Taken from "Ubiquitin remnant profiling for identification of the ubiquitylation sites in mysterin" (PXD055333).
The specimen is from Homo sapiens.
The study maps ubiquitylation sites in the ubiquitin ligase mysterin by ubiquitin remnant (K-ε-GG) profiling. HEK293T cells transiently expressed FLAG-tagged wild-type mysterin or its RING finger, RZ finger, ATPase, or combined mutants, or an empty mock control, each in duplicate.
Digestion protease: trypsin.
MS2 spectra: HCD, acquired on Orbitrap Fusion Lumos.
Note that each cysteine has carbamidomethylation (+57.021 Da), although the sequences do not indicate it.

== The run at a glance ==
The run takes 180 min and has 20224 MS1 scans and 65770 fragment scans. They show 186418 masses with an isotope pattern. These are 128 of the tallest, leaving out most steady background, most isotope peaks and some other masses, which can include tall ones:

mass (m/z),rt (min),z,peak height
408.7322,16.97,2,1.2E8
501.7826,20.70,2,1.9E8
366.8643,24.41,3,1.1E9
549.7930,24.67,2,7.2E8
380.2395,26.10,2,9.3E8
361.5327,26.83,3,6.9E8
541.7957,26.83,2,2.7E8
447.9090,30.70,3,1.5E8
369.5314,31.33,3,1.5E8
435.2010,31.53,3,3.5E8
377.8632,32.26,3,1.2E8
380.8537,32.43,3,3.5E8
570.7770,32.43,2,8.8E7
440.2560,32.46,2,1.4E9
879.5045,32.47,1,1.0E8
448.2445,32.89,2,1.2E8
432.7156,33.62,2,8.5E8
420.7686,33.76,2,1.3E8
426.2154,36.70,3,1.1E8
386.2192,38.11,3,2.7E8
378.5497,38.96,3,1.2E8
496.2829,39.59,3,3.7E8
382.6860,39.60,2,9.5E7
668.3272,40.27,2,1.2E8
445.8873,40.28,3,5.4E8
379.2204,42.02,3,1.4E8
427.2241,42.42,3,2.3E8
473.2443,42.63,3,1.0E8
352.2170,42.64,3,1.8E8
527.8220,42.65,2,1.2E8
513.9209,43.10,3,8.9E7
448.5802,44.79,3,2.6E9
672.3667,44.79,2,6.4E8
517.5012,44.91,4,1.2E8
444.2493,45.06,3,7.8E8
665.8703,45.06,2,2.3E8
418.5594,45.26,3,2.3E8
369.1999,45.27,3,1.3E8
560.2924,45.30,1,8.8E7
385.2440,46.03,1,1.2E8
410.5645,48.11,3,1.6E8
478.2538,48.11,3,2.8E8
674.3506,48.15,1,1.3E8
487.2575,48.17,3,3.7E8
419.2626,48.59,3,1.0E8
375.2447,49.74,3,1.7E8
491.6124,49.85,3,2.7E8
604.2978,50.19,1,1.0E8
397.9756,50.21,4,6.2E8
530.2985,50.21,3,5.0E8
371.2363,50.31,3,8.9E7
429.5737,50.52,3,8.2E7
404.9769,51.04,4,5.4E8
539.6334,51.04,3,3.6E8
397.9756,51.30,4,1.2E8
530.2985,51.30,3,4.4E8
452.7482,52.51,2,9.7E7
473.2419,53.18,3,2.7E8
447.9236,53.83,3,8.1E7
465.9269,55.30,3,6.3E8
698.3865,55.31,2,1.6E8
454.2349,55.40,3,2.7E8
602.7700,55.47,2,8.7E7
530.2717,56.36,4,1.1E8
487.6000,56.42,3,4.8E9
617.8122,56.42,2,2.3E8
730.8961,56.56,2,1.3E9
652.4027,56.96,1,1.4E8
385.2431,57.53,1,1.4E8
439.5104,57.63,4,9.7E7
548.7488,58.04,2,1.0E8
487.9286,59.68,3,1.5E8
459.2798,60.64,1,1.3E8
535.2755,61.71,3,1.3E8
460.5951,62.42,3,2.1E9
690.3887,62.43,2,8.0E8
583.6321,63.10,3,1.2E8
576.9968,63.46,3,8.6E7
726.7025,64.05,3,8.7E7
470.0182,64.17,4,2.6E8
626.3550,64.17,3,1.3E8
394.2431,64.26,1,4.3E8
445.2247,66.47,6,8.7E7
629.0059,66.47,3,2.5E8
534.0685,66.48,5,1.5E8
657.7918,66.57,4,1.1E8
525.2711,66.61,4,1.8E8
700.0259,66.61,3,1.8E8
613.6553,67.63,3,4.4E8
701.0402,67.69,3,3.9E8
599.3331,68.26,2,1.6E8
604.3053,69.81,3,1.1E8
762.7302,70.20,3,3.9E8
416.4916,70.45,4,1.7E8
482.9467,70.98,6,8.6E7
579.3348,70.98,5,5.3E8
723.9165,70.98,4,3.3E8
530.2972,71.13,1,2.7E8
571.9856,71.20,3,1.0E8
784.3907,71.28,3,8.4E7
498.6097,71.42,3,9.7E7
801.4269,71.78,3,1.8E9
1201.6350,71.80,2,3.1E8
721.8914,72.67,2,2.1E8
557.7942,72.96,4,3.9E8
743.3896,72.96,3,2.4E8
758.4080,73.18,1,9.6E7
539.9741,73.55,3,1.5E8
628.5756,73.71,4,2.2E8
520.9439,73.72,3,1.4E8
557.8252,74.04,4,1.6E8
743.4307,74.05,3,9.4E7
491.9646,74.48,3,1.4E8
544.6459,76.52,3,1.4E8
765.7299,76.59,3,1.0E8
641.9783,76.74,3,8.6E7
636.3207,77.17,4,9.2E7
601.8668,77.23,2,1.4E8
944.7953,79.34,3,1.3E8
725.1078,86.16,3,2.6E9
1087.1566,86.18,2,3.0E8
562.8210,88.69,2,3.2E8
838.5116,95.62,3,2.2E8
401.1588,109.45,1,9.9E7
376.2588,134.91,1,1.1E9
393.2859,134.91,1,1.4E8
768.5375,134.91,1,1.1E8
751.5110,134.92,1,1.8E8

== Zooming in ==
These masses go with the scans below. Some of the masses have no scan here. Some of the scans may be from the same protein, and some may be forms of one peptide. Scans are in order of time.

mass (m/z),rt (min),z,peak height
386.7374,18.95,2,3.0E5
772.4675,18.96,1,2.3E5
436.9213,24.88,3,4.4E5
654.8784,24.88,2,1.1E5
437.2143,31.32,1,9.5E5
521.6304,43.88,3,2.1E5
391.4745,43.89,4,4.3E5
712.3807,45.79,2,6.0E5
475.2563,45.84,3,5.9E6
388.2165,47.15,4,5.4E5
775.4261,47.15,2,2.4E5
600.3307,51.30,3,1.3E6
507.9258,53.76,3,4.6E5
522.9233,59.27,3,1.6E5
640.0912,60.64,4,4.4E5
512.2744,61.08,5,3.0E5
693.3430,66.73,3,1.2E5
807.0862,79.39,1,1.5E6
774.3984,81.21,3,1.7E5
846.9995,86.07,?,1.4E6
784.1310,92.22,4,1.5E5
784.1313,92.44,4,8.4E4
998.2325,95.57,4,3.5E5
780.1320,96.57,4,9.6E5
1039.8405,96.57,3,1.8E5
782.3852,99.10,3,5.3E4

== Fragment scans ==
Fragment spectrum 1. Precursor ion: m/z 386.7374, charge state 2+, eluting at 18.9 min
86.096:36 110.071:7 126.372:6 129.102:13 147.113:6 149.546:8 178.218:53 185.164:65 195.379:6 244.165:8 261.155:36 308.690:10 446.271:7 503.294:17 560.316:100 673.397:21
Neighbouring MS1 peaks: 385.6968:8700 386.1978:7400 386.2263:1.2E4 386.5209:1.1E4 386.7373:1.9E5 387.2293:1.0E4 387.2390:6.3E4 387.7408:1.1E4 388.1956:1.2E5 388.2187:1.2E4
Best candidate: VIGK[GG]GGK, 0.98
From: Insulin-like growth factor 2 mRNA-binding protein 1 (IGF2BP1, Q9NZI8) (or a close relative)
Identified fragments:
m/z 86.096: Imm-L/I
m/z 129.102: y1-H2O
m/z 147.113: y1
m/z 185.164: a2
m/z 261.155: y3
m/z 503.294: y4
m/z 560.316: y5
m/z 673.397: y6

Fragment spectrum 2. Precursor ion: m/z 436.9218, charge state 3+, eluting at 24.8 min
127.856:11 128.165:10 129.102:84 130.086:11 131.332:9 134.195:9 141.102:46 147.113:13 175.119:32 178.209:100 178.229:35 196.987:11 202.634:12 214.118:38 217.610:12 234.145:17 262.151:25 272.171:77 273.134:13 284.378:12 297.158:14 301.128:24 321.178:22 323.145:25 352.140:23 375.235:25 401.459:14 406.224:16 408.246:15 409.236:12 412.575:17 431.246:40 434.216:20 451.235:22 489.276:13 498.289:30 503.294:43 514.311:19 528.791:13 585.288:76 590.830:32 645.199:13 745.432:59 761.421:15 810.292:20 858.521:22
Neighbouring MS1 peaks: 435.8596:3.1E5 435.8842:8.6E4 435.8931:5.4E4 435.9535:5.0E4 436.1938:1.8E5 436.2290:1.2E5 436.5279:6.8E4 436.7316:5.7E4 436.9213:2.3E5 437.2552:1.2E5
Best candidate: KGQHIK[GG]QLSR, 0.99
From: Insulin-like growth factor 2 mRNA-binding protein 1 (IGF2BP1, Q9NZI8)
Identified fragments:
m/z 175.119: y1
m/z 217.610: b4-NH3++
m/z 262.151: y2
m/z 297.158: b3-NH3
m/z 323.145: internal GQH
m/z 375.235: y3
m/z 431.246: precursor-NH3+++
m/z 434.216: b4-NH3
m/z 498.289: y7++
m/z 503.294: y4
m/z 590.830: y9++
m/z 745.432: y5
m/z 858.521: y6

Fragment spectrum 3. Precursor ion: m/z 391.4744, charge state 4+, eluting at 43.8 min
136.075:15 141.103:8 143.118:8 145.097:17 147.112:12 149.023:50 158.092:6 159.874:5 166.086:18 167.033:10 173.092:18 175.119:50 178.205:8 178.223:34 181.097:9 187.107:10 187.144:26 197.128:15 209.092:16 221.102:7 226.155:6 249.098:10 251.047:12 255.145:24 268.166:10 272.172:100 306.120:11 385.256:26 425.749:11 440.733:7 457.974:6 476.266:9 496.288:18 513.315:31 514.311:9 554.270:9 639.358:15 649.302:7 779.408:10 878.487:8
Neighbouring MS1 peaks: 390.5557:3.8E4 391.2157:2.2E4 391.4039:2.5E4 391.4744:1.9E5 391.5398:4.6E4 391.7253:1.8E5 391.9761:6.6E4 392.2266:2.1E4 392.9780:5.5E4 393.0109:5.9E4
Best candidate: ATLSK[GG]HQAVQLPR, 0.99
From: Polypyrimidine tract-binding protein 3 (PTBP3, O95758)
Identified fragments:
m/z 145.097: a2
m/z 158.092: y1-NH3
m/z 173.092: b2
m/z 175.119: y1
m/z 255.145: y2-NH3
m/z 268.166: b3-H2O
m/z 272.172: y2
m/z 385.256: y3
m/z 440.733: b7++
m/z 496.288: y4-NH3
m/z 513.315: y4
m/z 639.358: y10++

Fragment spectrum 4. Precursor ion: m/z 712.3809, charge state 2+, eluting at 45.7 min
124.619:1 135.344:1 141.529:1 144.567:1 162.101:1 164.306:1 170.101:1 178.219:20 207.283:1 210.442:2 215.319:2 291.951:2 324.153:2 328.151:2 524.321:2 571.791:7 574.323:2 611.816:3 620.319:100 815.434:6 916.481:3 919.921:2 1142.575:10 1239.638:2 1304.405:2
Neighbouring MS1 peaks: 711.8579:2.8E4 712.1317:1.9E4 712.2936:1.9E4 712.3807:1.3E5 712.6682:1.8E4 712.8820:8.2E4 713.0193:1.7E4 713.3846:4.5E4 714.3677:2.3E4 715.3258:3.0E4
Best candidate: IAPPETPDSK[GG]VR, 0.90
From: Insulin-like growth factor 2 mRNA-binding protein 1 (IGF2BP1, Q9NZI8)
Identified fragments:
m/z 324.153: internal PPE
m/z 328.151: internal PET
m/z 571.791: y9++
m/z 620.319: y10++
m/z 815.434: y6
m/z 916.481: y7
m/z 1142.575: y9
m/z 1239.638: y10

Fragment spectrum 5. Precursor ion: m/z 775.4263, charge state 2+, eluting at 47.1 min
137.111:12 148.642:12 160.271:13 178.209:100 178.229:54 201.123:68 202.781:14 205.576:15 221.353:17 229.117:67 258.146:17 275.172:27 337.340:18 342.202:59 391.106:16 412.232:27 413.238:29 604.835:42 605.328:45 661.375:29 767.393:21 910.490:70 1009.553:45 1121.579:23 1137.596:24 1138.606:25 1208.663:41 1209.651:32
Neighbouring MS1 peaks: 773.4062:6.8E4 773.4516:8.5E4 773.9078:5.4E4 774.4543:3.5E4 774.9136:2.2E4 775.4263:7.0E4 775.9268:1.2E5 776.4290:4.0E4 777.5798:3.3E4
Best candidate: DILAQVK[GG]QQHQK, 0.99
From: Insulin-like growth factor 2 mRNA-binding protein 1 (IGF2BP1, Q9NZI8)
Identified fragments:
m/z 201.123: a2
m/z 229.117: b2
m/z 258.146: y2-NH3
m/z 275.172: y2
m/z 342.202: b3
m/z 412.232: y3
m/z 413.238: b4
m/z 604.835: y9++
m/z 661.375: y10++
m/z 910.490: y6
m/z 1009.553: y7
m/z 1121.579: b9-NH3
m/z 1137.596: y8
m/z 1138.606: b9
m/z 1208.663: y9

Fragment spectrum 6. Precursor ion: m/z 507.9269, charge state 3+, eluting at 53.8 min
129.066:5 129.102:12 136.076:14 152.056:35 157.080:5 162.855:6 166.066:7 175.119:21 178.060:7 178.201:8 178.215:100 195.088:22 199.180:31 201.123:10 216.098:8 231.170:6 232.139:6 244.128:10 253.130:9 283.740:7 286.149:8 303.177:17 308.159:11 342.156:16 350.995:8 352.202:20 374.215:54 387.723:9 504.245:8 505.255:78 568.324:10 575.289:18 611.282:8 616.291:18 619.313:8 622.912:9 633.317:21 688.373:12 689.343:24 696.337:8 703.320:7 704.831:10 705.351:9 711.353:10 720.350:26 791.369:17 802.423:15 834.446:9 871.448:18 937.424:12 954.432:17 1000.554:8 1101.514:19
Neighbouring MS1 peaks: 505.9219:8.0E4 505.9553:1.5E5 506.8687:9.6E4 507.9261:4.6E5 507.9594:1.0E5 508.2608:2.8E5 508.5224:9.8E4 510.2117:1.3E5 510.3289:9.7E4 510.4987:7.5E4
Best candidate: IIGHFYASQMAQR, 0.99
From: Insulin-like growth factor 2 mRNA-binding protein 1 (IGF2BP1, Q9NZI8)
Identified fragments:
m/z 136.076: Imm-Y
m/z 175.119: y1
m/z 195.088: internal GH
m/z 199.180: a2
m/z 216.098: internal SQ
m/z 253.130: y4++
m/z 286.149: y2-NH3
m/z 303.177: y2
m/z 342.156: internal GHF
m/z 374.215: y3
m/z 505.255: y4
m/z 568.324: b5
m/z 611.282: y10-NH3++
m/z 616.291: y5-NH3
m/z 633.317: y5
m/z 696.337: y12-NH3++
m/z 703.320: y6-NH3
m/z 720.350: y6
m/z 802.423: b7
m/z 871.448: b8-H2O
m/z 937.424: y8-NH3
m/z 954.432: y8
m/z 1101.514: y9

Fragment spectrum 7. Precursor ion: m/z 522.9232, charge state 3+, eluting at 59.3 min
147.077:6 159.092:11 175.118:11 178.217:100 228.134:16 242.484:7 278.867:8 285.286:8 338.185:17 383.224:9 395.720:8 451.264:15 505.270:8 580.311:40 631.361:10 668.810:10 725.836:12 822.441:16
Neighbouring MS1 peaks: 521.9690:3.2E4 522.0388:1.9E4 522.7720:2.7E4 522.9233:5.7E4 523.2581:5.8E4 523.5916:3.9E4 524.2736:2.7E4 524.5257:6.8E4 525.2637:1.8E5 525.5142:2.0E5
Best candidate: VQDTDWK[GG]ELYR, 0.99
From: F-box only protein 7 (FBXO7, Q9Y3I1)
Identified fragments:
m/z 159.092: Imm-W
m/z 175.118: y1
m/z 228.134: b2
m/z 338.185: y2
m/z 451.264: y3
m/z 580.311: y4
m/z 725.836: y10-NH3++
m/z 822.441: y5

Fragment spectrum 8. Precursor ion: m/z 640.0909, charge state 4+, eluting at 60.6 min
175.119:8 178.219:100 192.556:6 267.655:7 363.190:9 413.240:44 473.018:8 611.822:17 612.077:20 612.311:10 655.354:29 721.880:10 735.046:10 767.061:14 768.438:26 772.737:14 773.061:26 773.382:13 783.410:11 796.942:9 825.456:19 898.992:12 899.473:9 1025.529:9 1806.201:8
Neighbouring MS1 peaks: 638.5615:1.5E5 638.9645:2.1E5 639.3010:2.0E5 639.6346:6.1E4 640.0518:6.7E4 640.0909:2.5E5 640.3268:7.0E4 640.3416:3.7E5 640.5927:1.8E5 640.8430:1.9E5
Best candidate: LKEENFFGPK[GG]EEVKLETHIR, 0.45 or LKEENFFGPKEEVK[GG]LETHIR, 0.45
Localization is not certain.
From: Insulin-like growth factor 2 mRNA-binding protein 1 (IGF2BP1, Q9NZI8)
Identified fragments, assuming the first:
m/z 175.119: y1
m/z 611.822: y19++++
m/z 612.077: y19++++ isotope
m/z 655.354: y5
m/z 768.438: y6
m/z 772.737: y18+++
m/z 796.942: y12++
m/z 825.456: y13++
m/z 898.992: y14++

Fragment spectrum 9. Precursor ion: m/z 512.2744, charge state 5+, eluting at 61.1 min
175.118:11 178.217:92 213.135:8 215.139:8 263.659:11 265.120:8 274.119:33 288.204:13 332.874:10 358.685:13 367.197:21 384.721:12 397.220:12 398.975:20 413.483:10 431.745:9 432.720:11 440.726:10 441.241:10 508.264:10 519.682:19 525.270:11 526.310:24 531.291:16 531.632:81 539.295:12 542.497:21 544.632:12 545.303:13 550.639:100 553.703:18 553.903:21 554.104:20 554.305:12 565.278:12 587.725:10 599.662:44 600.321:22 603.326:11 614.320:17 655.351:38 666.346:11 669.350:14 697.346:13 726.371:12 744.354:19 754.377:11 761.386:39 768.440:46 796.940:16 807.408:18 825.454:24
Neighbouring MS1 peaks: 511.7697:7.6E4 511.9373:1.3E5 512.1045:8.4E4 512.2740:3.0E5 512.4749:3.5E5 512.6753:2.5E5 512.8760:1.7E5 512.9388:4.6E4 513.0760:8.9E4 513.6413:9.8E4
Best candidate: LKEENFFGPK[GG]EEVKLETHIR, 0.75 or LKEENFFGPKEEVK[GG]LETHIR, 0.25
Localization is not certain.
From: Insulin-like growth factor 2 mRNA-binding protein 1 (IGF2BP1, Q9NZI8)
Identified fragments, assuming the first:
m/z 175.118: y1
m/z 213.135: y3++
m/z 263.659: y4++
m/z 288.204: y2
m/z 384.721: y6++
m/z 397.220: internal GPK[GG]
m/z 526.310: y4
m/z 531.632: y12+++
m/z 550.639: y13+++
m/z 599.662: y14+++
m/z 614.320: b5
m/z 655.351: y5
m/z 744.354: b6-NH3
m/z 761.386: b6
m/z 768.440: y6
m/z 796.940: y12++
m/z 825.454: y13++

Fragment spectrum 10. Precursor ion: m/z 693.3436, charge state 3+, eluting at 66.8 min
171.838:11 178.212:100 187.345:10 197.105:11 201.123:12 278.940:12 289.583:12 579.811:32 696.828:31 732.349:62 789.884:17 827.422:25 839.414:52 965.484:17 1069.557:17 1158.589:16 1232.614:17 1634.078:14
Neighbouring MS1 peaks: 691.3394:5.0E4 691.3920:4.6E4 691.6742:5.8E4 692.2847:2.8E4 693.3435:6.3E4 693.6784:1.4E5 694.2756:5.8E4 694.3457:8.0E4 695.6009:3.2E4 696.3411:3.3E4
Best candidate: ESALTLACYK[GG]GHLDMVR, 0.90
From: Ankyrin repeat and KH domain-containing protein 1 (ANKHD1, Q8IWZ3)
Identified fragments:
m/z 696.828: y10++
m/z 732.349: y11++
m/z 827.422: y7
m/z 839.414: y13++
m/z 1069.557: y8
m/z 1232.614: y9

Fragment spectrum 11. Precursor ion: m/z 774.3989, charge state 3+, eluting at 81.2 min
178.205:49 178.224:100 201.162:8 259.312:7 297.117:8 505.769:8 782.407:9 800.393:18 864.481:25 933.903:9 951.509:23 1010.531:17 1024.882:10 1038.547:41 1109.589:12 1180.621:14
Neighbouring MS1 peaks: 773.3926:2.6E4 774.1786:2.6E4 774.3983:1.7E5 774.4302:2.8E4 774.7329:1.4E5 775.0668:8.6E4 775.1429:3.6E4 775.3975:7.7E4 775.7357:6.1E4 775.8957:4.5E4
Best candidate: GNK[GG]GDITPLMAASSGGYLDIVK, 0.90
From: Ankyrin repeat and KH domain-containing protein 1 (ANKHD1, Q8IWZ3)
Identified fragments:
m/z 505.769: b9++
m/z 800.393: b7
m/z 864.481: y8
m/z 951.509: y9
m/z 1010.531: b9
m/z 1038.547: y10
m/z 1109.589: y11
m/z 1180.621: y12

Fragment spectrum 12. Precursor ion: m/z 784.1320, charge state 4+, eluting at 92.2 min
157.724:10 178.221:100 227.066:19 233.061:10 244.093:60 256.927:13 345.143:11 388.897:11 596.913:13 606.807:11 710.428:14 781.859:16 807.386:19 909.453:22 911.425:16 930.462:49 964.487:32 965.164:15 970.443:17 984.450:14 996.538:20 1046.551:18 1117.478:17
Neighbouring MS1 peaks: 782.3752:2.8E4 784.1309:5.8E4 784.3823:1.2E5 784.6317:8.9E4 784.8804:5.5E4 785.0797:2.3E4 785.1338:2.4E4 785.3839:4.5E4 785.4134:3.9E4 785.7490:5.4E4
Best candidate: DQTPDENDQVIVK[GG]IIGHFYASQM[Oxidation]AQR, 0.60
From: Insulin-like growth factor 2 mRNA-binding protein 1 (IGF2BP1, Q9NZI8), if the peptide is right
Identified fragments:
m/z 227.066: b2-NH3
m/z 244.093: b2
m/z 345.143: b3
m/z 807.386: y7
m/z 930.462: y23+++
m/z 970.443: y8
m/z 996.538: y16++

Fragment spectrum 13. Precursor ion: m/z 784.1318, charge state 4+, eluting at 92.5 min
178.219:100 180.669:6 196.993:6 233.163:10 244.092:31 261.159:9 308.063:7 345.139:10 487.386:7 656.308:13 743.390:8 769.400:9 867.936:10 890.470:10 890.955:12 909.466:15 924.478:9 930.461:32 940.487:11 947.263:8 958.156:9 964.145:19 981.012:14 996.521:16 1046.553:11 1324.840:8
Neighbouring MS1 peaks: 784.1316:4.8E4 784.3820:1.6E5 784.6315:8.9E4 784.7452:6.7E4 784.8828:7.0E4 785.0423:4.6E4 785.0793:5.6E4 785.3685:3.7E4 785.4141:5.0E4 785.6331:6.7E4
Best candidate: DQTPDENDQVIVK[GG]IIGHFYASQM[Oxidation]AQR, 0.60
From: Insulin-like growth factor 2 mRNA-binding protein 1 (IGF2BP1, Q9NZI8), if the peptide is right
Identified fragments:
m/z 244.092: b2
m/z 345.139: b3
m/z 656.308: y11++
m/z 930.461: y23+++
m/z 940.487: b16++
m/z 964.145: y24+++
m/z 996.521: y16++

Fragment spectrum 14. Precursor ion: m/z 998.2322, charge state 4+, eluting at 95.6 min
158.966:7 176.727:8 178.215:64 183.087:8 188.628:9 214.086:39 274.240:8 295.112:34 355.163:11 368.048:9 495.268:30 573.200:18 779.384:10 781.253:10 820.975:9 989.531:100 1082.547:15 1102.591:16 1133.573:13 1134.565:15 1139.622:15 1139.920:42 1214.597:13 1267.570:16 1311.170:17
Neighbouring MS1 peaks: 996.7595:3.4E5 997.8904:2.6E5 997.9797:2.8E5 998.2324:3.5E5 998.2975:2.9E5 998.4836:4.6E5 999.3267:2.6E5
Best candidate: LYQVISTPSDIFMVM[Oxidation]EYVSGGELFDYICK[GG]NGRK, 0.25 or LYQVISTPSDIFM[Oxidation]VMEYVSGGELFDYICK[GG]NGRK, 0.25 or LYQVISTPSDIFM[Oxidation]VMEYVSGGELFDYICKNGRK[GG], 0.05
Localization is not certain.
From: Isoform 2 of 5'-AMP-activated protein kinase catalytic subunit alpha-1 (PRKAA1, Q13131-2), if the peptide is right
Identified fragments, assuming the first:
m/z 495.268: y7++
m/z 989.531: b9

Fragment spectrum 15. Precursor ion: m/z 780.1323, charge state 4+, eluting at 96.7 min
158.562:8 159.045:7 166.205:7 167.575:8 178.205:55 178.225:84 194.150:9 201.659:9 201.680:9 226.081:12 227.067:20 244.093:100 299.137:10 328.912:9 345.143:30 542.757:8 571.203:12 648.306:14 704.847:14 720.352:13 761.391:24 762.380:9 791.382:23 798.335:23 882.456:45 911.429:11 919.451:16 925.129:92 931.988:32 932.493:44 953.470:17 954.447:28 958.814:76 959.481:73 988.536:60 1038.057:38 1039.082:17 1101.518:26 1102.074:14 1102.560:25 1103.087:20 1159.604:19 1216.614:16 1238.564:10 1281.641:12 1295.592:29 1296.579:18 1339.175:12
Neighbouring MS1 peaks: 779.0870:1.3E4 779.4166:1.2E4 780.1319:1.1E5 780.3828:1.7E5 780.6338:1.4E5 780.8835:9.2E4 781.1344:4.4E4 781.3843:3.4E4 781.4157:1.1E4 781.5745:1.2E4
Compared with scan 6, this peptide measures about 1595.74 Da heavier. Shared peaks include scan 6's y6, y8 and y9.
Best candidate: DQTPDENDQVIVK[GG]IIGHFYASQMAQR, 0.99
From: Insulin-like growth factor 2 mRNA-binding protein 1 (IGF2BP1, Q9NZI8)
Identified fragments:
m/z 226.081: b2-H2O
m/z 227.067: b2-NH3
m/z 244.093: b2
m/z 345.143: b3
m/z 542.757: y9-NH3++
m/z 571.203: internal PDEND
m/z 648.306: y11++
m/z 704.847: y12++
m/z 720.352: y6
m/z 761.391: y13++
m/z 791.382: y7
m/z 882.456: y14++
m/z 925.129: y23+++
m/z 931.988: y15++
m/z 932.493: y15++ isotope
m/z 954.447: y8
m/z 958.814: y24+++
m/z 988.536: y16++
m/z 1038.057: y17++
m/z 1101.518: y9
m/z 1102.074: y18++
m/z 1159.604: y19++
m/z 1216.614: y20++
m/z 1238.564: y10
m/z 1295.592: y11

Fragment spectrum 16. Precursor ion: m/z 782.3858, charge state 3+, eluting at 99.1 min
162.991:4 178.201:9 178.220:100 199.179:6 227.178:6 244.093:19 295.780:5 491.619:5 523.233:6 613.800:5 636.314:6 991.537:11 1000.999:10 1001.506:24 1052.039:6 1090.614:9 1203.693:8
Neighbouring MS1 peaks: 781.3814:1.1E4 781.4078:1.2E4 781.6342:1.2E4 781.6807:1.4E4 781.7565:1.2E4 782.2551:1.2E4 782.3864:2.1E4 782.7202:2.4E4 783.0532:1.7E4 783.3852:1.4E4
Best candidate: DQTPDENDQVIVK[GG]IIGHFY, 0.90
From: Insulin-like growth factor 2 mRNA-binding protein 1 (IGF2BP1, Q9NZI8)
Identified fragments:
m/z 244.093: b2
m/z 523.233: y4
m/z 636.314: y5
m/z 991.537: y7
m/z 1000.999: y16++
m/z 1001.506: y16++ isotope
m/z 1090.614: y8
m/z 1203.693: y9

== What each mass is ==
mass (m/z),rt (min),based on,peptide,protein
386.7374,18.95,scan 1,VIGK[GG]GGK,IGF2BP1 (or a close relative)
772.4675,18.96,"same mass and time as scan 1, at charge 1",VIGK[GG]GGK,IGF2BP1 (or a close relative)
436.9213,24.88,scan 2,KGQHIK[GG]QLSR,IGF2BP1
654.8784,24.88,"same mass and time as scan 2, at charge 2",KGQHIK[GG]QLSR,IGF2BP1
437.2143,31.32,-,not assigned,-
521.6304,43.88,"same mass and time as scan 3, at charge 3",ATLSK[GG]HQAVQLPR,PTBP3
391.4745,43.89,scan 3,ATLSK[GG]HQAVQLPR,PTBP3
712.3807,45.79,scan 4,IAPPETPDSK[GG]VR,IGF2BP1
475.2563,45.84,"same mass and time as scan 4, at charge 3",IAPPETPDSK[GG]VR,IGF2BP1
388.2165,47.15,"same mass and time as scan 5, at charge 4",DILAQVK[GG]QQHQK,IGF2BP1
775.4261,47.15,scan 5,DILAQVK[GG]QQHQK,IGF2BP1
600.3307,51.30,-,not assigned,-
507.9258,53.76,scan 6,IIGHFYASQMAQR,IGF2BP1
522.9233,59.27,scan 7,VQDTDWK[GG]ELYR,FBXO7
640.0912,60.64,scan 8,LKEENFFGPK[GG]EEVKLETHIR (site uncertain),IGF2BP1
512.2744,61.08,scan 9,LKEENFFGPK[GG]EEVKLETHIR (site uncertain),IGF2BP1
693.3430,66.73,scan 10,ESALTLACYK[GG]GHLDMVR,ANKHD1
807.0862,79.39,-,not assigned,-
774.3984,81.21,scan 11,GNK[GG]GDITPLMAASSGGYLDIVK,ANKHD1
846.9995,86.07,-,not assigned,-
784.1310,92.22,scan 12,DQTPDENDQVIVK[GG]IIGHFYASQM[Oxidation]AQR (uncertain),"IGF2BP1, if the peptide is right"
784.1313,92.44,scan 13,DQTPDENDQVIVK[GG]IIGHFYASQM[Oxidation]AQR (uncertain),"IGF2BP1, if the peptide is right"
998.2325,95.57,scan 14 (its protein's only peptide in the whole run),LYQVISTPSDIFMVM[Oxidation]EYVSGGELFDYICK[GG]NGRK (only a guess),"PRKAA1, if the peptide is right (rests on one peptide)"
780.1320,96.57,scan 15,DQTPDENDQVIVK[GG]IIGHFYASQMAQR,IGF2BP1
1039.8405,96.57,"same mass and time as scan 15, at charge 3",DQTPDENDQVIVK[GG]IIGHFYASQMAQR,IGF2BP1
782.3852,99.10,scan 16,DQTPDENDQVIVK[GG]IIGHFY,IGF2BP1

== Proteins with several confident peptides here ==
- Scans 1, 2, 4, 5, 6, 8, 9, 15 and 16: 8 peptides of Insulin-like growth factor 2 mRNA-binding protein 1 (IGF2BP1, Q9NZI8). These scans cover residues 424-433, 441-452, 474-493, 502-508, 526-551 and 555-566 of its 577 residues. 1 of the peptides could also come from a close relative. Scans 12 and 13 may belong here too.
- Scans 10 and 11: 2 peptides of Ankyrin repeat and KH domain-containing protein 1 (ANKHD1, Q8IWZ3). These scans cover residues 268-289 and 373-389 of its 2542 residues.